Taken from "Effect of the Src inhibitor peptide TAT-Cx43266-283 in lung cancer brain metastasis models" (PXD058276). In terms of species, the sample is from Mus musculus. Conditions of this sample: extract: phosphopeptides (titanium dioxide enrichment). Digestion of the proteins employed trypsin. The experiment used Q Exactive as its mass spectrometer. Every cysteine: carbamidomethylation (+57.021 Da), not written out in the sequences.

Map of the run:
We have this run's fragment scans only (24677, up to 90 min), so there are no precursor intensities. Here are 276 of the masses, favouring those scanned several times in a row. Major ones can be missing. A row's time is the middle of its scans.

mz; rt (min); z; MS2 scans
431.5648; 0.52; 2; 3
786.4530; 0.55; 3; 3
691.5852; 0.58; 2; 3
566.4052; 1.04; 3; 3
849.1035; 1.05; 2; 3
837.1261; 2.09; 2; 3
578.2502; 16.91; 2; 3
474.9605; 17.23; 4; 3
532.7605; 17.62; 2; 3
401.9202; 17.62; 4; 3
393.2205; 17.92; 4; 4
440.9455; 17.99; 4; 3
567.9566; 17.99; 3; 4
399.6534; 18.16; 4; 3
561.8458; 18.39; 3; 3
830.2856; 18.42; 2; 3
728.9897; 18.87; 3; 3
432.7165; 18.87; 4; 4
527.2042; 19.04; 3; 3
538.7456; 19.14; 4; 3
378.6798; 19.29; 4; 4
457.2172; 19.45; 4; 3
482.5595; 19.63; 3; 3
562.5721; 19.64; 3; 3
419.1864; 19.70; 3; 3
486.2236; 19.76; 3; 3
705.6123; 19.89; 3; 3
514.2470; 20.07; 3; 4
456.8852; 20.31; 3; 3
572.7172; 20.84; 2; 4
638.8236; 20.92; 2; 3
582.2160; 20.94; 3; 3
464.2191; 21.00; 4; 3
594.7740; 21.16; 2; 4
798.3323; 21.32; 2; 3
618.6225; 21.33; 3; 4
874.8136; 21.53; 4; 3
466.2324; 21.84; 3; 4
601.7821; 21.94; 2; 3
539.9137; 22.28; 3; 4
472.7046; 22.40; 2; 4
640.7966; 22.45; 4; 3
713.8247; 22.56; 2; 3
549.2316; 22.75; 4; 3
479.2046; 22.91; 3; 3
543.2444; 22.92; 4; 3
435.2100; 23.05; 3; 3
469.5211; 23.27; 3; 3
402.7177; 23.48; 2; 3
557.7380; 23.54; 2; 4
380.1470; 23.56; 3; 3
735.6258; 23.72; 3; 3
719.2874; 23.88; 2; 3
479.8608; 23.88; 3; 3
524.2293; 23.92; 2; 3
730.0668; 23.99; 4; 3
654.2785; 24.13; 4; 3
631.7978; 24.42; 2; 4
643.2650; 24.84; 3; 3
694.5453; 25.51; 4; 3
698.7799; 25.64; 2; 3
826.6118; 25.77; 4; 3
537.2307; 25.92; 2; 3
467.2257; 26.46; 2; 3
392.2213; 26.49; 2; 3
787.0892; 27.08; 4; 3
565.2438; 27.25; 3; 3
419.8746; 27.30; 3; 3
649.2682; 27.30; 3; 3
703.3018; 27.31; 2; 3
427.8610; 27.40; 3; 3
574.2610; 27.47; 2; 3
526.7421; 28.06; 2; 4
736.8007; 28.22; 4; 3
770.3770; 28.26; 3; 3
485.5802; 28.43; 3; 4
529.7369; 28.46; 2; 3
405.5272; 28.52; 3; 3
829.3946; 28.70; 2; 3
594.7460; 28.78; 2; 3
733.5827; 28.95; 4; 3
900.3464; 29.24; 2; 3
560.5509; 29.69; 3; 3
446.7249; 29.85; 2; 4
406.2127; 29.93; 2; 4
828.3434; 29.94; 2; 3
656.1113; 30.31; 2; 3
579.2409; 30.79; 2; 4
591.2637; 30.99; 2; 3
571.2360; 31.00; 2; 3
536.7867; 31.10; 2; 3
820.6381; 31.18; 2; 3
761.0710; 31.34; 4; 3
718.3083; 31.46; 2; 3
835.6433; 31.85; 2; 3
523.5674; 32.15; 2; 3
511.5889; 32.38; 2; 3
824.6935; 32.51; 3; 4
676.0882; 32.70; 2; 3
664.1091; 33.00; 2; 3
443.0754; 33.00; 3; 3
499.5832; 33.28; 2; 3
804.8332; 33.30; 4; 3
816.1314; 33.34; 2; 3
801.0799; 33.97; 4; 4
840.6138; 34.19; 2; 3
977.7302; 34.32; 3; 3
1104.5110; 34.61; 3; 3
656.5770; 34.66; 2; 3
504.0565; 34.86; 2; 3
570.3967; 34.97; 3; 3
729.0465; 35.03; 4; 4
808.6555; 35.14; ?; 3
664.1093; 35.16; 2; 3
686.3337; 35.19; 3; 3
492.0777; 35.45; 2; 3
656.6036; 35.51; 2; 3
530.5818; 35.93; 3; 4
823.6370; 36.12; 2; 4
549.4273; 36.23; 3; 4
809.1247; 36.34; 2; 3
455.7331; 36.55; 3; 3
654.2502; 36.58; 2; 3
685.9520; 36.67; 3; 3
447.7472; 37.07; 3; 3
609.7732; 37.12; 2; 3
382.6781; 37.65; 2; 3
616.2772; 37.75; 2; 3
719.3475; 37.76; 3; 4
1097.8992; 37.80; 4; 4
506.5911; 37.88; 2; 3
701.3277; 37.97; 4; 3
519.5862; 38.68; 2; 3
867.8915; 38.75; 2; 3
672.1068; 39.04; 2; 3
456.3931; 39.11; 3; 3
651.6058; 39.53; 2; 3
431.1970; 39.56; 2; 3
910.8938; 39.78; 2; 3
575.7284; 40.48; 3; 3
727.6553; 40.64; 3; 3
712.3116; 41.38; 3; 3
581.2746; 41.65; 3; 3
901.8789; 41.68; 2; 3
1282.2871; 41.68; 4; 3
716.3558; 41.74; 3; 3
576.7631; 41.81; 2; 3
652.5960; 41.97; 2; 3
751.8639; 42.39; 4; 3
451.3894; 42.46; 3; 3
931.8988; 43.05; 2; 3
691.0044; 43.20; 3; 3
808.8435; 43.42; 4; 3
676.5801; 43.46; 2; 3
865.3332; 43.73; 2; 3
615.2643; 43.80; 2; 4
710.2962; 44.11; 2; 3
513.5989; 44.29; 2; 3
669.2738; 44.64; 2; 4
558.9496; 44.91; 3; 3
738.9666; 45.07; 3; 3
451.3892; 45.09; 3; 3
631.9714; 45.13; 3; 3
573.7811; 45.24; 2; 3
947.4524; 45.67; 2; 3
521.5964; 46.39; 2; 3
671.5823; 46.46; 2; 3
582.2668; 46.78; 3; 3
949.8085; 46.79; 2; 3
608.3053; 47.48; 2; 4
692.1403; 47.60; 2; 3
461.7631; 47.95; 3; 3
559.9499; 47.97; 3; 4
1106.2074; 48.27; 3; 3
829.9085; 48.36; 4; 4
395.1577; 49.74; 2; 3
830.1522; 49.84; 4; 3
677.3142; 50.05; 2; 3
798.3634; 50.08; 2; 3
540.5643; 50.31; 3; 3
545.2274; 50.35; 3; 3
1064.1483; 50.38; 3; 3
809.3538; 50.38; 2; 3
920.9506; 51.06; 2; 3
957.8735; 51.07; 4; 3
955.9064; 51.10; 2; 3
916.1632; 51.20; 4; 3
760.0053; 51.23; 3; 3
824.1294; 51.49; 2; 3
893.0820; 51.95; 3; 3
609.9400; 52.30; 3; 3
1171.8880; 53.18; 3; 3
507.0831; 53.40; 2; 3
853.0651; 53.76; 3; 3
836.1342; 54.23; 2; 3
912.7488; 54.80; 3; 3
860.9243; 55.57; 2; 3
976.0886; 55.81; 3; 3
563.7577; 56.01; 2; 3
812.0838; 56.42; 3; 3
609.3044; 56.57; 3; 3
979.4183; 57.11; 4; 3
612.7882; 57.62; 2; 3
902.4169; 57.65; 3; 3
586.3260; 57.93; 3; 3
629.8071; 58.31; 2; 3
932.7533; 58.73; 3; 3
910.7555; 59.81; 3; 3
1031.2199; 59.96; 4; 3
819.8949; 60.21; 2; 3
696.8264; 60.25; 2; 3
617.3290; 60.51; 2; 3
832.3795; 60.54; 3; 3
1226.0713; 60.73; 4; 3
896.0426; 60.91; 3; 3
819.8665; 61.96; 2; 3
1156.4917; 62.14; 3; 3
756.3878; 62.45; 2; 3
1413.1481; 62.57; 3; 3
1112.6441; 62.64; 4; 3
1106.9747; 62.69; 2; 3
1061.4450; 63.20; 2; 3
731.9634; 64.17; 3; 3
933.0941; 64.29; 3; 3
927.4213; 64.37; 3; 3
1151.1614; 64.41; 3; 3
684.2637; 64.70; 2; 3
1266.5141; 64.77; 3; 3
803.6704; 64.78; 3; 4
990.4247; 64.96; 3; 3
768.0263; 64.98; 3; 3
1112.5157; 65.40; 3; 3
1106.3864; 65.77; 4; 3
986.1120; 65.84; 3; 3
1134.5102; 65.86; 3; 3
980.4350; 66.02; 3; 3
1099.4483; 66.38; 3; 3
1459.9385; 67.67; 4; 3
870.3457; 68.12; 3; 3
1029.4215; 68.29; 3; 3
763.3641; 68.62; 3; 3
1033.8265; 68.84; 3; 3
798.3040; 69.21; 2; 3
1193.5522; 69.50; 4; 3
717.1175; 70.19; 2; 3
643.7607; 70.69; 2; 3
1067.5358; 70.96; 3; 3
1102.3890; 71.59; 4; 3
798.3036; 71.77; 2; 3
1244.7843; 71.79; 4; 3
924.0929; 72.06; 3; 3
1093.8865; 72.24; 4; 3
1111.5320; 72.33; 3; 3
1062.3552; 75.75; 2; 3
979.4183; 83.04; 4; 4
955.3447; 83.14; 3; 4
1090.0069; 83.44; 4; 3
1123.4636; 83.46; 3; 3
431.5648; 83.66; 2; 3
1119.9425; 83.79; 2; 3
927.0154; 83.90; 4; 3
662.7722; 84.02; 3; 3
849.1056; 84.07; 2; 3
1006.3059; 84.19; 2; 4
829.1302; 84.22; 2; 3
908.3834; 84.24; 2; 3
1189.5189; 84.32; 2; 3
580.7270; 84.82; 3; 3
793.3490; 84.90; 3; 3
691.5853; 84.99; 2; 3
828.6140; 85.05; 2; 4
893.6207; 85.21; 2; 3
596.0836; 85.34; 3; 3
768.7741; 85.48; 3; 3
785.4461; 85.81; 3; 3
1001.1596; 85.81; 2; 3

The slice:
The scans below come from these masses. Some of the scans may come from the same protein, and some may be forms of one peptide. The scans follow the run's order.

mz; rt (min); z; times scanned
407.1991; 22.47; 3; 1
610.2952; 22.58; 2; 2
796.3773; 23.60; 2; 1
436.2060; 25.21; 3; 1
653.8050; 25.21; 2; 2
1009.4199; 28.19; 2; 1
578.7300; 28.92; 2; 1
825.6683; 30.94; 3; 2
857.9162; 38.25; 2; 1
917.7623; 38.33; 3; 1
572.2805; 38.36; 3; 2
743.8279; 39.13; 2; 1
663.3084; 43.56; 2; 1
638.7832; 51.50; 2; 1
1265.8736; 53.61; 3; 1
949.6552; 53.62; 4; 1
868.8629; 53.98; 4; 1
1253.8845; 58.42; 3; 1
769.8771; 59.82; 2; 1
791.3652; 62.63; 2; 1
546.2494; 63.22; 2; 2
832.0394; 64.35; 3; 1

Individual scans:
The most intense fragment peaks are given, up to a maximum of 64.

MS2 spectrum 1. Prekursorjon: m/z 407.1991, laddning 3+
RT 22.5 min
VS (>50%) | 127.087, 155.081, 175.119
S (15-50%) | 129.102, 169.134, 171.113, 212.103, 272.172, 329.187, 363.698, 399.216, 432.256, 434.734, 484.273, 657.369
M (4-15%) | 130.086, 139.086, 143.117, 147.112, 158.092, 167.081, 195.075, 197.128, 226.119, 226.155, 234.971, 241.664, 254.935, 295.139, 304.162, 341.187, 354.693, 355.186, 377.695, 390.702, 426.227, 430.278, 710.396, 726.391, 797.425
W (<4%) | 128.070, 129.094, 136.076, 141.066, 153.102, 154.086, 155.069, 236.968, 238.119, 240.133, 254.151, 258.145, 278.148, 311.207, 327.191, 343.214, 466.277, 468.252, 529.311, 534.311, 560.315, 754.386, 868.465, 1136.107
ID: GPVAAS[Phospho]PQKER
Estimated probability: 99%
Protein: A-kinase anchor protein 5 (Akap5, D3YVF0)
Peak annotations:
ion	m/z
a2+	127.087
internal VA-CO	143.117
b2+	155.081
y1-NH3+	158.092
internal PV-CO	169.134
internal VA	171.113
y1+	175.119
internal PV	197.128
internal PQ	226.119
a3+	226.155
internal KE-H2O	240.133
b3+	254.151
internal KE	258.145
y2+	304.162
y5++	329.187
y6-H3PO4++	363.698
y7-H3PO4++	399.216
y3+	432.256
y8-H3PO4++	434.734
y9-H3PO4++	484.273
y4+	560.315
y5+	657.369
y6-H3PO4+	726.391
y7-H3PO4+	797.425
y8-H3PO4+	868.465

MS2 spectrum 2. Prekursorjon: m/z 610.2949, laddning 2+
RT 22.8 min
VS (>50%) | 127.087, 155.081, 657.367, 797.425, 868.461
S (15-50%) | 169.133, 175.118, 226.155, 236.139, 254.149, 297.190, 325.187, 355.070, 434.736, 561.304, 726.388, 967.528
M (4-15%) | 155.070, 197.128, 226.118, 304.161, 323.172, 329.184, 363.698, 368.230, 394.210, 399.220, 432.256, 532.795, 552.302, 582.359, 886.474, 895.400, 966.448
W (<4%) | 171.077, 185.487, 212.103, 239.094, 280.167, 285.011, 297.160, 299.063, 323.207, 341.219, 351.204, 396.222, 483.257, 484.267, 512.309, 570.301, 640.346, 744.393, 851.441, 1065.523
Same neutral mass as scan 1, at another charge and at about the same time. Shared peaks include scan 1's b2+, b3+, y1+, y2+, y3+, y5+ and y5++.
ID: GPVAAS[Phospho]PQKER
Estimated probability: 99%
Protein: A-kinase anchor protein 5 (Akap5, D3YVF0)
Peak annotations:
ion	m/z
a2+	127.087
b2+	155.081
internal PV-CO	169.133
y1+	175.118
internal PV	197.128
internal PQ	226.118
a3+	226.155
b3-H2O+	236.139
b3+	254.149
a4+	297.190
y2+	304.161
b4+	325.187
y5++	329.184
y6-H3PO4++	363.698
a5+	368.230
b5+	396.222
y7-H3PO4++	399.220
y3+	432.256
y8-H3PO4++	434.736
internal PQKE	483.257
y9-H3PO4++	484.267
y10-H3PO4++	532.795
parent-H3PO4++	561.304
y5-NH3+	640.346
y5+	657.367
y6-H3PO4+	726.388
y7-H3PO4+	797.425
y8-H3PO4+	868.461
y7+	895.400
y8+	966.448
y9-H3PO4+	967.528

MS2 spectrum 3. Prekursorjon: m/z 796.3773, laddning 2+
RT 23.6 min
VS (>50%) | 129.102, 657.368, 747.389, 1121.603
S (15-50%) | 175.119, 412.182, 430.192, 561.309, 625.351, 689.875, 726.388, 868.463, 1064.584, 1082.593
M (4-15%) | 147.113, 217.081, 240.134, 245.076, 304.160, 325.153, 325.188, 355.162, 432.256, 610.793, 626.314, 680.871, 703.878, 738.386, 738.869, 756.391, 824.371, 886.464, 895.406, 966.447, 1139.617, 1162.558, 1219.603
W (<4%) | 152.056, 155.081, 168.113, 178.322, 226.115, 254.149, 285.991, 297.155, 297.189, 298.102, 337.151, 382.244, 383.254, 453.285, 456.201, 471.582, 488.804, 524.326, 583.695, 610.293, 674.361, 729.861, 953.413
Compared with scan 1, the neutral mass is about 372.16 Da heavier. Shared peaks include scan 1's y1+, y2+, y3+ and y5+. Shifted by that mass: that scan's b3+ to 626.314 (b6+ here).
ID: DEKGPVAAS[Phospho]PQKER
Estimated probability: 99%
Protein: A-kinase anchor protein 5 (Akap5, D3YVF0)
Peak annotations:
ion	m/z
internal GP	155.081
y1+	175.119
a2+	217.081
b2+	245.076
internal GPV	254.149
y2+	304.160
internal GPVA	325.188
b3-H2O+	355.162
internal KGPV	382.244
b4-H2O+	412.182
b4+	430.192
y3+	432.256
y11-H3PO4++	561.309
y11++	610.293
y11++ iso1	610.793
y12-H3PO4++	625.351
b6+	626.314
y5+	657.368
y13-H3PO4++	689.875
y6-H3PO4+	726.388
y13-H2O++	729.861
y13++	738.869
parent-H3PO4++	747.389
y6+	824.371
y8-H3PO4+	868.463
y7+	895.406
y8+	966.447
y10-H3PO4+	1064.584
y11-H3PO4+	1121.603
y10+	1162.558
y11+	1219.603

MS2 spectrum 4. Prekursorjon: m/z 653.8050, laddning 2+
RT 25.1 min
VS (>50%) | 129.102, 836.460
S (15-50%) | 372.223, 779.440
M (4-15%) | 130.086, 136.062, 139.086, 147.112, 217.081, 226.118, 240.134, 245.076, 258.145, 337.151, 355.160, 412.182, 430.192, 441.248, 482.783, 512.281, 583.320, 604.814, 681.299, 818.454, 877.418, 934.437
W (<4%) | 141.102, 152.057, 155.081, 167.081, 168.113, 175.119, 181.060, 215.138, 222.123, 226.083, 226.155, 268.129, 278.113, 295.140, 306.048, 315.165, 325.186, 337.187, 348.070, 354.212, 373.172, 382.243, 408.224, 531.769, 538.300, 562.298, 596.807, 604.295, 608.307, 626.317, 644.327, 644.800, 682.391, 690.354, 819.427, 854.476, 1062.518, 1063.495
Compared with scan 3, this peptide measures about 285.14 Da lighter. Recurring here: that scan's b2+, b4+ and b6+. Shifted by that mass: that scan's y3+ to 147.112 (y1+ here), y5+ to 372.223 (y3+ here), y8+ to 681.299 (y6+ here), y10+ to 877.418 (y8+ here), y11+ to 934.437 (y9+ here).
ID: DEKGPVAAS[Phospho]PQK
Estimated probability: 99%
Protein: A-kinase anchor protein 5 (Akap5, D3YVF0)
Peak annotations:
ion	m/z
y1-H2O+	129.102
y1-NH3+	130.086
y1+	147.112
internal GP	155.081
a2+	217.081
internal PQ	226.118
b2+	245.076
y2-NH3+	258.145
internal EKG	315.165
internal GPVA	325.186
y3-H2O+	354.212
b3-H2O+	355.160
y3+	372.223
b3+	373.172
internal KGPV	382.243
b4-H2O+	412.182
b4+	430.192
y4-H3PO4+	441.248
y10-H3PO4++	482.783
y5-H3PO4+	512.281
y10++	531.769
y6-H3PO4+	583.320
parent-H3PO4++	604.814
b6-H2O+	608.307
b6+	626.317
parent-H2O++	644.800
y6+	681.299
y7-H3PO4+	682.391
y8-H3PO4+	779.440
y9-H3PO4+	836.460
y8+	877.418
y9+	934.437

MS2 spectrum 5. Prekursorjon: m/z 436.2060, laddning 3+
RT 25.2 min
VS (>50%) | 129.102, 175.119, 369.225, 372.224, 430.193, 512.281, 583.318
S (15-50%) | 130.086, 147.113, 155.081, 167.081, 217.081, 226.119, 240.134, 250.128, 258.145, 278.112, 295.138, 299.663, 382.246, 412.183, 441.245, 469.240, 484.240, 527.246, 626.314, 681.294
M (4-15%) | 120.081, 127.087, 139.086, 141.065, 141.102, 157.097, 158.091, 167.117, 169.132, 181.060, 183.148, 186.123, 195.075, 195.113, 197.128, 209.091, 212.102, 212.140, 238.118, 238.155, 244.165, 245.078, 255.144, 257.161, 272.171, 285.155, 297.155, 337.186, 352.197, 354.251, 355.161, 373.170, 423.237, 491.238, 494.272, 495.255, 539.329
The same neutral mass as scan 4, in a different charge state and at about the same time. Shared peaks include scan 4's b2+, b3+, b4+, b6+, y1+, y3+ and y6+.
ID: DEKGPVAAS[Phospho]PQK
Estimated probability: 99%
Protein: A-kinase anchor protein 5 (Akap5, D3YVF0)
Peak annotations:
ion	m/z
internal GP-CO	127.087
y1-H2O+	129.102
y1-NH3+	130.086
y1+	147.113
internal GP	155.081
internal PV-CO	169.132
internal KG	186.123
internal PV	197.128
a2+	217.081
internal PQ	226.119
b2+	245.078
y2-H2O+	257.161
y2-NH3+	258.145
b3-H2O+	355.161
y3+	372.224
b3+	373.170
internal KGPV	382.246
b4-H2O+	412.183
b4+	430.193
y4-H3PO4+	441.245
y5-H3PO4+	512.281
b5+	527.246
y6-H3PO4+	583.318
b6+	626.314
y6+	681.294

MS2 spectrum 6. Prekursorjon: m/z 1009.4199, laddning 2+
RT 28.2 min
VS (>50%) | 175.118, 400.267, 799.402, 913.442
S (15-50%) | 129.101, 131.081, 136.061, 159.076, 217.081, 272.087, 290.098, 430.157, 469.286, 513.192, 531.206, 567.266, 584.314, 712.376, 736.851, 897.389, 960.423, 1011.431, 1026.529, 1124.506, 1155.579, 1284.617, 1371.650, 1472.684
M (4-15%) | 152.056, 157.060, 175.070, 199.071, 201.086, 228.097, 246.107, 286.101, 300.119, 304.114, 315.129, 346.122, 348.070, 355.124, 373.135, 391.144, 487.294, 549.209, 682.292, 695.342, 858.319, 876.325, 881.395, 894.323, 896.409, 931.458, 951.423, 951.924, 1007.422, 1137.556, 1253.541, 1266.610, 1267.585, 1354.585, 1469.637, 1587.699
ID: SASSDTSEELNSQDS[Phospho]PKR
Estimated probability: 99%
Protein: Na(+)/H(+) exchange regulatory cofactor NHE-RF1 (Nherf1, P70441)
Peak annotations:
ion	m/z
a2+	131.081
internal SS-H2O	157.060
b2+	159.076
internal SS	175.070
y1+	175.118
internal DT-H2O	199.071
internal DT	217.081
b3-H2O+	228.097
b3+	246.107
internal SSD-H2O	272.087
internal SDT-H2O	286.101
internal SSD	290.098
internal SDT	304.114
b4-H2O+	315.129
internal SEE	346.122
internal SSDT	391.144
y3+	400.267
b5-H2O+	430.157
y4-H3PO4+	469.286
b6-H2O+	531.206
b6+	549.209
y4+	567.266
y5-H3PO4+	584.314
y5+	682.292
y6-H3PO4+	712.376
y13-H3PO4++	736.851
y7-H3PO4+	799.402
b9-H2O+	876.325
y16-H3PO4++	881.395
b9+	894.323
y7+	897.389
y8-H3PO4+	913.442
parent-H3PO4++	960.423
b10+	1007.422
y8+	1011.431
y9-H3PO4+	1026.529
y9+	1124.506
y10-H3PO4+	1155.579
y10+	1253.541
y11-H3PO4+	1284.617
y12-H3PO4+	1371.650
y12+	1469.637
y13-H3PO4+	1472.684
y14-H3PO4+	1587.699

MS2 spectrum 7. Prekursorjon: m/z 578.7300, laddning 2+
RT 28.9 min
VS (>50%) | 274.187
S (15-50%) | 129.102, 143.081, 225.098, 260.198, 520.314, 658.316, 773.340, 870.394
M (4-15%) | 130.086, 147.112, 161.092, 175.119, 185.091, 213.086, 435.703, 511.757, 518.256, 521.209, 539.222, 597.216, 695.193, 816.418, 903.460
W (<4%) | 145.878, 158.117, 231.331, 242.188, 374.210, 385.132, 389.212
ID: none found

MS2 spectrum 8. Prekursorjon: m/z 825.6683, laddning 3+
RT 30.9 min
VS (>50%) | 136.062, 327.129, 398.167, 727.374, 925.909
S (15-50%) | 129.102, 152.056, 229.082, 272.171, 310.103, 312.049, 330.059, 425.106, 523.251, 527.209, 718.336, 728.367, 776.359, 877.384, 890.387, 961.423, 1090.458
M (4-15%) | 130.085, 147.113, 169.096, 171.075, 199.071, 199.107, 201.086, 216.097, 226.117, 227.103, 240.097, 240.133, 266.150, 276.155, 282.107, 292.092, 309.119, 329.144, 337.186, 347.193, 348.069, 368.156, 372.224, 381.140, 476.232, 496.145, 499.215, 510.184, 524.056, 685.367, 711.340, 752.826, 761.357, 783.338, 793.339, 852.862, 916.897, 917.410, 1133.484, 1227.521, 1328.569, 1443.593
ID: S[Phospho]EQAEPPAAADTHEAGDQNEAEK
Estimated probability: 99%
Protein: Na(+)/H(+) exchange regulatory cofactor NHE-RF1 (Nherf1, P70441)
Peak annotations:
ion	m/z
y1-H2O+	129.102
y1-NH3+	130.085
y1+	147.113
internal PA	169.096
b2-H3PO4+	199.071
internal EP-CO	199.107
internal AE	201.086
internal EP	227.103
internal PAA	240.133
internal PPA	266.150
y2+	276.155
b3-H3PO4+	327.129
internal EQA	329.144
internal PPAA	337.186
y3+	347.193
internal THE	368.156
b4-H3PO4+	398.167
b3+	425.106
y4+	476.232
b4+	496.145
internal PPAAAD	523.251
b5-H3PO4+	527.209
y6+	718.336
y15++	793.339
y17++	877.384
y8+	890.387
y18-H2O++	916.897
y18++	925.909
y9+	961.423
y10+	1090.458
y11+	1227.521
y12+	1328.569
y13+	1443.593

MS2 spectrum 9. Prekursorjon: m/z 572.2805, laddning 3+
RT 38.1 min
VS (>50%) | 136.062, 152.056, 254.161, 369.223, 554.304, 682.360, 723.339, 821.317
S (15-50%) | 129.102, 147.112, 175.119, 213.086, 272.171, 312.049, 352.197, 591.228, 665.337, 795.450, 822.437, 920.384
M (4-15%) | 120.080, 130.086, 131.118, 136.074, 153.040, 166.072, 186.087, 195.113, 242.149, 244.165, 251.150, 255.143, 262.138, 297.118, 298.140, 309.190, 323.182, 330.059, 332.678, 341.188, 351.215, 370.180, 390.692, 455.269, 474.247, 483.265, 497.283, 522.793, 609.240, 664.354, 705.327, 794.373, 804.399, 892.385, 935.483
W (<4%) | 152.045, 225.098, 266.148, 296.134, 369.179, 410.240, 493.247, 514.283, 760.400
ID: RPSTS[Phospho]PDVLQGQPPR
Estimated probability: 40%
Could also be: RPS[Phospho]TSPDVLQGQPPR, probability 35%; RPST[Phospho]SPDVLQGQPPR, probability 20%
The peaks do not settle the modification site.
Protein: Ubiquitin-conjugating enzyme E2 J1 (Ube2j1, Q9JJZ4)
Peak annotations (first sequence):
ion	m/z
y1+	175.119
internal QG	186.087
internal PP	195.113
internal PD	213.086
internal LQ	242.149
b2+	254.161
y2-NH3+	255.143
y2+	272.171
b3-H2O+	323.182
b3+	341.188
y3-H2O+	351.215
y3-NH3+	352.197
y3+	369.223
y4+	497.283
y5+	554.304
b5-H2O+	591.228
b5+	609.240
y6-NH3+	665.337
y6+	682.360
b7-H3PO4+	723.339
y7+	795.450
b7+	821.317
a8+	892.385
b8+	920.384
b9-H3PO4+	935.483

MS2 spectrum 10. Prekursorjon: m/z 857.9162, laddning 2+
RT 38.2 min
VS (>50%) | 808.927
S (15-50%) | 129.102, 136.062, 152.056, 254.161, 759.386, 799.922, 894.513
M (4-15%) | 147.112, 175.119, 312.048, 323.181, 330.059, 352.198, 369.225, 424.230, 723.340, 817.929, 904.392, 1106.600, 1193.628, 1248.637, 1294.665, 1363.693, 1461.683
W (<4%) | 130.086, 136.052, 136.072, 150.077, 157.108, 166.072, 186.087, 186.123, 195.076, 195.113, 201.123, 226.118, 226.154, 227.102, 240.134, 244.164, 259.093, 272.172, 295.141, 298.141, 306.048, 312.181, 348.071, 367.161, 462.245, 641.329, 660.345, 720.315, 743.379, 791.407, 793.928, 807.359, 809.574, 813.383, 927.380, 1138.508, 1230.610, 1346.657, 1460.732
ID: RPS[Phospho]TSPDVLQGQPPR
Estimated probability: 95%
Protein: Ubiquitin-conjugating enzyme E2 J1 (Ube2j1, Q9JJZ4)
Peak annotations:
ion	m/z
y1-H2O+	157.108
y1+	175.119
internal QG	186.087
internal PP	195.113
internal QP	226.118
b2+	254.161
y2+	272.172
b3-H3PO4+	323.181
y3-NH3+	352.198
y3+	369.225
b4-H3PO4+	424.230
b7-H3PO4+	723.340
parent-H3PO4++	808.927
y8+	894.513
y10+	1106.600
y11+	1193.628
b12-H3PO4+	1248.637
y12+	1294.665
y13-H3PO4+	1363.693
y14-H3PO4+	1460.732
y13+	1461.683

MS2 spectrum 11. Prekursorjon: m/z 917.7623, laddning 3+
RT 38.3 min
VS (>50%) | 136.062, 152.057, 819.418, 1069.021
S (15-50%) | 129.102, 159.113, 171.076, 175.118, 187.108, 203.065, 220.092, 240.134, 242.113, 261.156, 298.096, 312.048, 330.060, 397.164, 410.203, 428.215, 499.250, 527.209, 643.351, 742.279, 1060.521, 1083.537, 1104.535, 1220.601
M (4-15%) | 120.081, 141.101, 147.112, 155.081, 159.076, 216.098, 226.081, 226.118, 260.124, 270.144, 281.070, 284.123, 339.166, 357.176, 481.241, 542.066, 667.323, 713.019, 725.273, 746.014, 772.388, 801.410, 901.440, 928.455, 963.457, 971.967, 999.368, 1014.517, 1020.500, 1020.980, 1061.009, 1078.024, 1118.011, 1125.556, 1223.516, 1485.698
ID: SVTSAAPPSPATTHQHS[Phospho]LEEPSNGIR
Estimated probability: 99%
Protein: A-kinase anchor protein 5 (Akap5, D3YVF0)
Peak annotations:
ion	m/z
a2+	159.113
y1+	175.118
b2+	187.108
internal AAP	240.134
internal TSA-H2O	242.113
internal TSA	260.124
b3-H2O+	270.144
b4-H2O+	357.176
b5-H2O+	428.215
b6-H2O+	499.250
y6+	643.351
y7+	772.388
y8+	901.440
y17-H3PO4++	928.455
y18-H3PO4++	971.967
y9+	1014.517
y19-H3PO4++	1020.500
y20-H3PO4++	1069.021
y10-H3PO4+	1083.537
y21-H3PO4++	1104.535
y20++	1118.011
y11-H3PO4+	1220.601
y13-H3PO4+	1485.698

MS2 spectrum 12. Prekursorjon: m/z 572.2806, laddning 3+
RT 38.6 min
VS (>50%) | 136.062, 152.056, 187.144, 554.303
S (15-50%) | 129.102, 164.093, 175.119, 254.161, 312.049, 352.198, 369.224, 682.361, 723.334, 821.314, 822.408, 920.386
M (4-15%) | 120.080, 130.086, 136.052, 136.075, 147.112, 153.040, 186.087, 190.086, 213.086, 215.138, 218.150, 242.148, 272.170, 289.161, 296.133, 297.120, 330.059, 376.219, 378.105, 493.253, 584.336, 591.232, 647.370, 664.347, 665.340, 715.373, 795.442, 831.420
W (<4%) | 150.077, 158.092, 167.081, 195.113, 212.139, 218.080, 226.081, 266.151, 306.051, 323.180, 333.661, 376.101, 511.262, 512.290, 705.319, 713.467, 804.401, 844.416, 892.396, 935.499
Same neutral mass as scan 10, in a different charge state and at about the same time. The peaks in common include scan 10's b2+, y1+, y2+ and y3+.
ID: RPS[Phospho]TSPDVLQGQPPR
Estimated probability: 50%
Could also be: RPSTS[Phospho]PDVLQGQPPR, probability 35%; RPST[Phospho]SPDVLQGQPPR, probability 10%
The peaks do not settle the modification site.
Protein: Ubiquitin-conjugating enzyme E2 J1 (Ube2j1, Q9JJZ4)
Peak annotations (first sequence):
ion	m/z
y1-NH3+	158.092
y1+	175.119
internal QG	186.087
internal PP	195.113
internal PD	213.086
internal LQ	242.148
b2+	254.161
y2+	272.170
b3-H3PO4+	323.180
y3-NH3+	352.198
y3+	369.224
b5-H3PO4+	511.262
y5+	554.303
b5-H2O+	591.232
y6-NH3+	665.340
y6+	682.361
b7-H3PO4+	723.334
y7+	795.442
b7+	821.314
b8-H3PO4+	822.408
a8+	892.396
b8+	920.386
b9-H3PO4+	935.499

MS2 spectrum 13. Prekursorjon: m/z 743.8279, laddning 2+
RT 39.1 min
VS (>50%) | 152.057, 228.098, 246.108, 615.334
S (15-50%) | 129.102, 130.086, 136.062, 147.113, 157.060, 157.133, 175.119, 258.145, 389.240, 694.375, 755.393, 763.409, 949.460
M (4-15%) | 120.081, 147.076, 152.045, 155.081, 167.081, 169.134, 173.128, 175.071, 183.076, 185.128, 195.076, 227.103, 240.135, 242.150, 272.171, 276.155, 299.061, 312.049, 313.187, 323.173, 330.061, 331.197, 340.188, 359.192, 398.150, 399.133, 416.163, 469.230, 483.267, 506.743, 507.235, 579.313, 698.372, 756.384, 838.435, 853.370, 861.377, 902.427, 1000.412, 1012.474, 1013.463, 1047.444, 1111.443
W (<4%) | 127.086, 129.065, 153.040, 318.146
ID: SSAIQM[Oxidation]GT[Phospho]PELEK
Estimated probability: 99%
Protein: A-kinase anchor protein 5 (Akap5, D3YVF0)
Peak annotations:
ion	m/z
y1-H2O+	129.102
y1-NH3+	130.086
a2+	147.076
y1+	147.113
b2-H2O+	157.060
internal AI-CO	157.133
b2+	175.071
internal AI	185.128
internal PE	227.103
b3-H2O+	228.098
internal IQ	242.150
b3+	246.108
y2-H2O+	258.145
y2+	276.155
internal AIQ	313.187
a4+	331.197
internal PEL	340.188
b4+	359.192
y3+	389.240
internal PELE	469.230
y5+	615.334
y6-H3PO4+	698.372
y7-H3PO4+	755.393
y7+	853.370
y8-H3PO4+	902.427
y8+	1000.412
y9-NH3+	1111.443

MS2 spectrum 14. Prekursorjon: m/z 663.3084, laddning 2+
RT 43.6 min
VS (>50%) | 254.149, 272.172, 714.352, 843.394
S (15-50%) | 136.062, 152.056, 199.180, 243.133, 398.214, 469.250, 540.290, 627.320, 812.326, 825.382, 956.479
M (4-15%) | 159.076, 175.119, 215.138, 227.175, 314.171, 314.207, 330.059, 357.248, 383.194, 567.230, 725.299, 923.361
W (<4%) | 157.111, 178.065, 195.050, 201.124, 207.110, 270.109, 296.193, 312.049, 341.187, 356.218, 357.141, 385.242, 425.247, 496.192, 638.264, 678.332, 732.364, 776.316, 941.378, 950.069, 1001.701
ID: ASLLESSAAGS[Phospho]PR
Estimated probability: 99%
Protein: A-kinase anchor protein 5 (Akap5, D3YVF0)
Peak annotations:
ion	m/z
b2+	159.076
y1+	175.119
internal LL-CO	199.180
internal SL	201.124
internal LE-CO	215.138
internal LL	227.175
internal LE	243.133
b3-H2O+	254.149
y2+	272.172
internal SLL	314.207
internal LLE	356.218
a4+	357.248
b4+	385.242
y4-H3PO4+	398.214
y5-H3PO4+	469.250
y4+	496.192
y6-H3PO4+	540.290
y5+	567.230
y7-H3PO4+	627.320
y6+	638.264
y8-H3PO4+	714.352
y7+	725.299
y8+	812.326
y9-H3PO4+	843.394
y9-H2O+	923.361
y9+	941.378
b11-H3PO4+	956.479

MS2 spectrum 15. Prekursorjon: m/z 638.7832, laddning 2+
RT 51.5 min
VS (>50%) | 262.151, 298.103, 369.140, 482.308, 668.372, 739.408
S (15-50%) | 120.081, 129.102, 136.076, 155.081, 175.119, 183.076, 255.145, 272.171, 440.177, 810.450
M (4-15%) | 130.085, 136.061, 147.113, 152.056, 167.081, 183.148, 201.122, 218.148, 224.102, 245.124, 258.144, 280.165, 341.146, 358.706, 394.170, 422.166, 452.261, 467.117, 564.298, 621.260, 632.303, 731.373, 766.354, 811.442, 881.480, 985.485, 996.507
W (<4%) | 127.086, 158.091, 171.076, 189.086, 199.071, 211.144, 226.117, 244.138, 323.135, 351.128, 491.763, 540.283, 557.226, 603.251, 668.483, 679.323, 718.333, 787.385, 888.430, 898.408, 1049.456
ID: [Acetyl]-S[Phospho]ADAAAGEPLPR
Estimated probability: 99%
Protein: Na(+)/H(+) exchange regulatory cofactor NHE-RF1 (Nherf1, P70441)
Peak annotations:
ion	m/z
y1-NH3+	158.091
y1+	175.119
b2-H3PO4+	183.076
internal PL-CO	183.148
internal PL	211.144
y2-NH3+	255.145
y2+	272.171
b3-H3PO4+	298.103
b4-H3PO4+	369.140
b5-H3PO4+	440.177
b4+	467.117
y4+	482.308
y6+	668.372
y7+	739.408
y8+	810.450
y9+	881.480
y10+	996.507

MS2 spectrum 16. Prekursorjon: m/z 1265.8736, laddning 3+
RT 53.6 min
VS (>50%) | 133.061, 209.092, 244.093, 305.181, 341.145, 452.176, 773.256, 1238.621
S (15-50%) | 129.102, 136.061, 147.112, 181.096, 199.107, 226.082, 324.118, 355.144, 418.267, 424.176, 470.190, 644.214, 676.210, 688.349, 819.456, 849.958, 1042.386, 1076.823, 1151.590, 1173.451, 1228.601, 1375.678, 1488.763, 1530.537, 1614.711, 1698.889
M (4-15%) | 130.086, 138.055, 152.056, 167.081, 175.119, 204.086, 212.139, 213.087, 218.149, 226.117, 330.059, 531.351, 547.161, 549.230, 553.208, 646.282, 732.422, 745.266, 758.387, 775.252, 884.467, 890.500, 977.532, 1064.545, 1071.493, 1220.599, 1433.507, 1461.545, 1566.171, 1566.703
ID: EPDQPPCCEEPTAMCQS[Phospho]PILHSSSSASSNILSAK
Estimated probability: 98%
Protein: Interferon-activable protein 211 (Ifi211, P0DOV1)
Peak annotations:
ion	m/z
y1-H2O+	129.102
y1-NH3+	130.086
y1+	147.112
a2+	199.107
b2-H2O+	209.092
internal PD	213.087
y2+	218.149
internal QP	226.117
internal DQ	244.093
y3+	305.181
b3-H2O+	324.118
internal PDQ	341.145
internal PPC	355.144
y4+	418.267
b4-H2O+	452.176
b4+	470.190
y5+	531.351
internal PCCE	547.161
b5-H2O+	549.230
internal PPCCE	644.214
b6-H2O+	646.282
internal PCCEE	676.210
y14++	688.349
y7+	732.422
internal PPCCEE	773.256
y8+	819.456
y17++	849.958
y18-H3PO4++	884.467
y9+	890.500
y10+	977.532
y11+	1064.545
y12+	1151.590
y13-H2O+	1220.599
y24-H3PO4++	1228.601
y13+	1238.621
y14+	1375.678
y15+	1488.763
y29-H3PO4++	1566.171
y30-H3PO4++	1614.711
y17+	1698.889

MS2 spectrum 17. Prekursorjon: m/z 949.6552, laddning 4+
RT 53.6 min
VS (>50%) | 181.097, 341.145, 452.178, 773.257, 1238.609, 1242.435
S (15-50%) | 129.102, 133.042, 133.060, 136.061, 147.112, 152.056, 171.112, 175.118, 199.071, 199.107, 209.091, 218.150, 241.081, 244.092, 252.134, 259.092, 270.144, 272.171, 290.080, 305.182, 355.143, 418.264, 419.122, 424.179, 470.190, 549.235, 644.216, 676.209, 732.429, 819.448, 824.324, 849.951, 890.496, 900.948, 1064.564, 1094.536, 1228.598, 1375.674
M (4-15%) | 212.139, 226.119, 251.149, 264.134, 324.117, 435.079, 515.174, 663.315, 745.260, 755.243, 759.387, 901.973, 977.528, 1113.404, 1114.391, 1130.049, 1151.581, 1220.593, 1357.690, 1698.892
Same neutral mass as scan 16, at another charge and at about the same time. The peaks in common include that scan's y9+, y10+, y11+, y12+, y13+, y14+, y17+ and y17++.
ID: EPDQPPCCEEPTAMCQS[Phospho]PILHSSSSASSNILSAK
Estimated probability: 85%
Could also be: EPDQPPCCEEPT[Phospho]AMCQSPILHSSSSASSNILSAK, probability 15%
The peaks do not settle the modification site.
Protein: Interferon-activable protein 211 (Ifi211, P0DOV1)
Peak annotations (first sequence):
ion	m/z
y1-H2O+	129.102
imm. C(cam)	133.042
y1+	147.112
a2+	199.107
b2-H2O+	209.091
y2+	218.150
internal QP	226.119
internal EE-H2O	241.081
internal DQ	244.092
internal LH	251.149
internal PTA-H2O	252.134
internal EE	259.092
internal PTA	270.144
internal CE	290.080
y3+	305.182
b3-H2O+	324.117
internal PDQ	341.145
internal PPC	355.143
y4+	418.264
internal CEE	419.122
b4-H2O+	452.178
b4+	470.190
internal PPCC	515.174
b5-H2O+	549.235
internal PPCCE	644.216
internal PCCEE	676.209
y7+	732.429
internal PPCCEE	773.257
y8+	819.448
b7+	824.324
y17++	849.951
y9+	890.496
y10+	977.528
y11+	1064.564
b9+	1113.404
y12+	1151.581
y13-H2O+	1220.593
y24-H3PO4++	1228.598
y13+	1238.609
b10+	1242.435
y14-H2O+	1357.690
y14+	1375.674
y17+	1698.892

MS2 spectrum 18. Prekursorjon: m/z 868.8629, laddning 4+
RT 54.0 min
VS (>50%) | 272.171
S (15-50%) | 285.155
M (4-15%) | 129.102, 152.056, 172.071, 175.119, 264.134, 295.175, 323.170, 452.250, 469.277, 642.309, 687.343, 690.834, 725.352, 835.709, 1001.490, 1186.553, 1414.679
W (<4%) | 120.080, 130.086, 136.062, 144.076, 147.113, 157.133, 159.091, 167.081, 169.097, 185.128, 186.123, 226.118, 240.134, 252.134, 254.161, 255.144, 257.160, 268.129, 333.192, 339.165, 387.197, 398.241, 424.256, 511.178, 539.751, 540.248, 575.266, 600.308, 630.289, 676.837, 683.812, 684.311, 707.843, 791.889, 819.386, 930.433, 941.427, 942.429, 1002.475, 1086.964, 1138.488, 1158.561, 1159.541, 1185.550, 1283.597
ID: NGILAIEGTGSDVDDDMS[Phospho]GDEKQDNESNVDPR
Estimated probability: 35%
Could also be: NGILAIEGTGS[Phospho]DVDDDMSGDEKQDNESNVDPR, probability 35%; NGILAIEGT[Phospho]GSDVDDDMSGDEKQDNESNVDPR, probability 15%
The peaks do not settle the modification site.
Protein: Ubiquitin carboxyl-terminal hydrolase 9X (Usp9x, P70398)
Peak annotations (first sequence):
ion	m/z
a2+	144.076
internal LA-CO	157.133
b2+	172.071
y1+	175.119
internal LA	185.128
y2-H2O+	254.161
y2-NH3+	255.144
a3+	257.160
b3-NH3+	268.129
y2+	272.171
b3+	285.155
y3+	387.197
b4+	398.241
b5-NH3+	452.250
b5+	469.277
y5+	600.308
y6+	687.343
y8+	930.433
y11-H2O+	1283.597

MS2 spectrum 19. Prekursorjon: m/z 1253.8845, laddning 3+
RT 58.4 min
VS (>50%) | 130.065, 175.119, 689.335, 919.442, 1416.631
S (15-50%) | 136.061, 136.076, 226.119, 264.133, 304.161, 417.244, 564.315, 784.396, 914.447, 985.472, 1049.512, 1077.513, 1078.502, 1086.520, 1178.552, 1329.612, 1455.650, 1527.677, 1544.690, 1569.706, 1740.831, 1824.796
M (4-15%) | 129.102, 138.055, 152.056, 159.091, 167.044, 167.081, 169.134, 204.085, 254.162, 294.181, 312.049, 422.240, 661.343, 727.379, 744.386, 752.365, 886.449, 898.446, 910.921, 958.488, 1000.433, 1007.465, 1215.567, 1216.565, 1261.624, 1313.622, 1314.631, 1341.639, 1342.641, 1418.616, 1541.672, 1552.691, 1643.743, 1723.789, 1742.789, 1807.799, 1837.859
ID: RPYTGNPQYTYNNWS[Phospho]PPVQSNETSNGYFLER
Estimated probability: 99%
Protein: Ubiquitin carboxyl-terminal hydrolase 9X (Usp9x, P70398)
Peak annotations:
ion	m/z
imm. Y	136.076
imm. W	159.091
y1+	175.119
internal PQ	226.119
b2+	254.162
internal PPV	294.181
y2+	304.161
y3+	417.244
internal PPVQ	422.240
y4+	564.315
a6+	661.343
b6+	689.335
y5+	727.379
y6+	784.396
a8+	886.449
y7+	898.446
y16-NH3++	910.921
b8+	914.447
y16++	919.442
y8+	985.472
a9+	1049.512
b9+	1077.513
y9+	1086.520
b10+	1178.552
y10+	1215.567
y10+ iso1	1216.565
a11+	1313.622
a11+ iso1	1314.631
y11+	1329.612
b11+	1341.639
b11+ iso1	1342.641
y12+	1416.631
b12+	1455.650
y13-NH3+	1527.677
y13+	1544.690
b13-NH3+	1552.691
b13+	1569.706
y14+	1643.743
y15-NH3+	1723.789
y15+	1740.831
b15-H3PO4+	1824.796
y16+	1837.859

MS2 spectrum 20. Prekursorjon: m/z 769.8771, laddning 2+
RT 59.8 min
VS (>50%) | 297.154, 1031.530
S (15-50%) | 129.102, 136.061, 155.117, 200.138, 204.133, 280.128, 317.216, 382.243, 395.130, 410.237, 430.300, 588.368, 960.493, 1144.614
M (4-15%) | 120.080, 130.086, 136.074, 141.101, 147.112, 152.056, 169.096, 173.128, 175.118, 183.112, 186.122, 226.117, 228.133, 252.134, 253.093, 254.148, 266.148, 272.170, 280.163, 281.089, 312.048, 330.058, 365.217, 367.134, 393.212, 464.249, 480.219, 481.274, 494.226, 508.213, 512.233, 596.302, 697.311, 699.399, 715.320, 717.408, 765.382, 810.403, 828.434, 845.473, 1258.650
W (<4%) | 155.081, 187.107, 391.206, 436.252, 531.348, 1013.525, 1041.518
ID: S[Phospho]LNIADQEGTLLGK
Estimated probability: 99%
Protein: SURP and G-patch domain-containing protein 2 (Sugp2, Q8CH09)
Peak annotations:
ion	m/z
y1-H2O+	129.102
y1-NH3+	130.086
y1+	147.112
b2-H3PO4+	183.112
y2-H2O+	186.122
y2-NH3+	187.107
internal LN-CO	200.138
y2+	204.133
internal LN	228.133
a2+	253.093
b2+	281.089
b3-H3PO4+	297.154
y3+	317.216
a3+	367.134
b3+	395.130
b4-H3PO4+	410.237
y4+	430.300
a4+	480.219
b5-H3PO4+	481.274
b4+	508.213
y5+	531.348
y6+	588.368
b6-H3PO4+	596.302
y7-H2O+	699.399
y7+	717.408
y8-NH3+	828.434
y8+	845.473
y9+	960.493
y10-H2O+	1013.525
y10+	1031.530
y11+	1144.614
y12+	1258.650

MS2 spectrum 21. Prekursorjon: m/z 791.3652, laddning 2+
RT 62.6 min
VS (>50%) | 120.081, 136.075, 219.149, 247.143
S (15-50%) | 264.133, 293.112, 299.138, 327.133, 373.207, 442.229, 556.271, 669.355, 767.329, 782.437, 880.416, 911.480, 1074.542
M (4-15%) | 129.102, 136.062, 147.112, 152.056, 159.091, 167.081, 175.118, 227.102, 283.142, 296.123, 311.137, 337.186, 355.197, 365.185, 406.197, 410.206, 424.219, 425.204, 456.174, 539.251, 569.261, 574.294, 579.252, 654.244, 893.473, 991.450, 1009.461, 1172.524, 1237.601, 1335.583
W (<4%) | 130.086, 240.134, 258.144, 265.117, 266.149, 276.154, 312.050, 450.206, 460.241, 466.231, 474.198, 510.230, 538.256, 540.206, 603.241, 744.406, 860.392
ID: VFYYEILNS[Phospho]PEK
Estimated probability: 99%
Protein: 14-3-3 protein zeta/delta (Ywhaz, P63101) (or a close relative)
Peak annotations:
ion	m/z
imm. F	120.081
y1-H2O+	129.102
y1-NH3+	130.086
imm. Y	136.075
y1+	147.112
a2+	219.149
internal PE	227.102
b2+	247.143
y2-H2O+	258.144
internal YE-CO	265.117
y2+	276.154
internal FY-CO	283.142
internal YE	293.112
internal YY-CO	299.138
internal FY	311.137
internal YY	327.133
y3-H2O+	355.197
y3+	373.207
internal YEI	406.197
b3+	410.206
y4-H3PO4+	442.229
internal YYE	456.174
internal FYY	474.198
y4+	540.206
y5-H3PO4+	556.271
internal YYEI	569.261
internal FYYE	603.241
y5+	654.244
y6-H3PO4+	669.355
y6+	767.329
y7-H3PO4+	782.437
y7+	880.416
y8-H3PO4+	911.480
y8-H2O+	991.450
y8+	1009.461
y9-H3PO4+	1074.542
y9+	1172.524
y10-H3PO4+	1237.601
y10+	1335.583

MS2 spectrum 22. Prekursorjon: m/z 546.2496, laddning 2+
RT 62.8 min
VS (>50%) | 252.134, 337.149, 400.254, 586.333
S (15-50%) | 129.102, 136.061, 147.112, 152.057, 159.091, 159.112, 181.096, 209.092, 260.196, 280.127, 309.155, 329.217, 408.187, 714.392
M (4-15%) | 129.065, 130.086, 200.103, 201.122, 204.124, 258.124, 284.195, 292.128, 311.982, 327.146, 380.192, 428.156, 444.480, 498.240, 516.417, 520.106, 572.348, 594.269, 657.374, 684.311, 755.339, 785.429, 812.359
ID: [Gln->pyro-Glu]-QPAGAWAS[Phospho]IK
Estimated probability: 99%
Protein: A-kinase anchor protein 5 (Akap5, D3YVF0)
Peak annotations:
ion	m/z
internal AG	129.065
y1-H2O+	129.102
y1-NH3+	130.086
y1+	147.112
imm. W	159.091
a2+	181.096
internal AGA	200.103
b2+	209.092
a3+	252.134
internal AW	258.124
y2+	260.196
b3+	280.127
a4+	309.155
y3-H3PO4+	329.217
b4+	337.149
a5+	380.192
y4-H3PO4+	400.254
b5+	408.187
y5-H3PO4+	586.333
b6+	594.269
y6-H3PO4+	657.374
y5+	684.311
y7-H3PO4+	714.392
y6+	755.339
y8-H3PO4+	785.429
y7+	812.359

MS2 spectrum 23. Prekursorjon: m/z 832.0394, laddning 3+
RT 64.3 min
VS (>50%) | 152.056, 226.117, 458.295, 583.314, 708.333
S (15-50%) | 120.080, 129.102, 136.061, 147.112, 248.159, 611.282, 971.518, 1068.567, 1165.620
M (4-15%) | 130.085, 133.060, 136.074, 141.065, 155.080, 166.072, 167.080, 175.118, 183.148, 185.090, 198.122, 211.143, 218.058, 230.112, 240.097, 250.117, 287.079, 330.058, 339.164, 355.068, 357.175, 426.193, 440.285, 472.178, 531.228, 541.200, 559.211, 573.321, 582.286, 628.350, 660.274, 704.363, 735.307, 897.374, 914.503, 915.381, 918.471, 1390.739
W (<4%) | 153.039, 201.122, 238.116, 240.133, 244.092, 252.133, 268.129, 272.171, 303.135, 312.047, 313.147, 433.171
ID: GCSFES[Phospho]PSTAPQPPGPLMDPLTK
Estimated probability: 70%
Could also be: GCS[Phospho]FESPSTAPQPPGPLMDPLTK, probability 10%; GCSFESPS[Phospho]TAPQPPGPLMDPLTK, probability 10%; GCSFESPST[Phospho]APQPPGPLMDPLTK, probability 10%
The peaks do not settle the modification site.
Protein: GTPase activating RANGAP domain-like 3 (Garnl3, A2AUQ6)
Peak annotations (first sequence):
ion	m/z
imm. F	120.080
y1-H2O+	129.102
y1-NH3+	130.085
y1+	147.112
b2+	218.058
y2+	248.159
internal PPG	252.133
b3-H2O+	287.079
internal PSTA	357.175
y4-H2O+	440.285
y4+	458.295
y5+	573.321
internal PSTAPQ	582.286
y11++	583.314
internal PGPLMD	611.282
y6+	704.363
y8+	914.503
y9+	971.518
y10+	1068.567
y11+	1165.620
y13+	1390.739

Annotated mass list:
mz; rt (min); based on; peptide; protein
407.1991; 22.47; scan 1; GPVAAS[Phospho]PQKER; Akap5
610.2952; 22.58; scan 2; GPVAAS[Phospho]PQKER; Akap5
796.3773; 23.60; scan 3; DEKGPVAAS[Phospho]PQKER; Akap5
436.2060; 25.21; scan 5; DEKGPVAAS[Phospho]PQK; Akap5
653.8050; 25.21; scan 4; DEKGPVAAS[Phospho]PQK; Akap5
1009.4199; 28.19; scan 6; SASSDTSEELNSQDS[Phospho]PKR; Nherf1
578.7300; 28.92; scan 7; unknown; -
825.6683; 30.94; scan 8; S[Phospho]EQAEPPAAADTHEAGDQNEAEK; Nherf1
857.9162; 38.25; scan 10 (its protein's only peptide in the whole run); RPS[Phospho]TSPDVLQGQPPR; Ube2j1 (rests on one peptide)
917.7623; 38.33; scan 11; SVTSAAPPSPATTHQHS[Phospho]LEEPSNGIR; Akap5
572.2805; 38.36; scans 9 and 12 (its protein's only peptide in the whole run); RPS[Phospho]TSPDVLQGQPPR (site uncertain); Ube2j1 (rests on one peptide)
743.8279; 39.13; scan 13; SSAIQM[Oxidation]GT[Phospho]PELEK; Akap5
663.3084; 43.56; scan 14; ASLLESSAAGS[Phospho]PR; Akap5
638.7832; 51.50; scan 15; [Acetyl]-S[Phospho]ADAAAGEPLPR; Nherf1
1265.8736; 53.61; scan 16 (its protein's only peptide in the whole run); EPDQPPCCEEPTAMCQS[Phospho]PILHSSSSASSNILSAK; Ifi211 (rests on one peptide)
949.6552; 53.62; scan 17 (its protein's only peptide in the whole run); EPDQPPCCEEPTAMCQS[Phospho]PILHSSSSASSNILSAK (site uncertain); Ifi211 (rests on one peptide)
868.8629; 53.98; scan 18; NGILAIEGTGSDVDDDMS[Phospho]GDEKQDNESNVDPR (site uncertain); Usp9x
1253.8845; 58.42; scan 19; RPYTGNPQYTYNNWS[Phospho]PPVQSNETSNGYFLER; Usp9x
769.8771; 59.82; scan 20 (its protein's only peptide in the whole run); S[Phospho]LNIADQEGTLLGK; Sugp2 (rests on one peptide)
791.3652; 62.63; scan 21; VFYYEILNS[Phospho]PEK; Ywhaz (or a close relative)
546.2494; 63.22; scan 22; [Gln->pyro-Glu]-QPAGAWAS[Phospho]IK; Akap5
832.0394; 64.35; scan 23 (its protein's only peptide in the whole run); GCSFES[Phospho]PSTAPQPPGPLMDPLTK (site uncertain); Garnl3 (rests on one peptide)

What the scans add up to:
- Scans 1, 2, 3, 4, 5, 11, 13, 14 and 22: 7 peptides of A-kinase anchor protein 5 (Akap5, D3YVF0). These scans cover residues 14-27, 72-81, 213-225 and 241-279 of its 745 residues.
- Scans 6, 8 and 15: 3 peptides of Na(+)/H(+) exchange regulatory cofactor NHE-RF1 (Nherf1, P70441). These scans cover residues 2-13, 117-139 and 283-300 of its 355 residues.
- Scans 18 and 19: 2 peptides of Ubiquitin carboxyl-terminal hydrolase 9X (Usp9x, P70398). These scans cover residues 1583-1614 and 2429-2459 of its 2559 residues.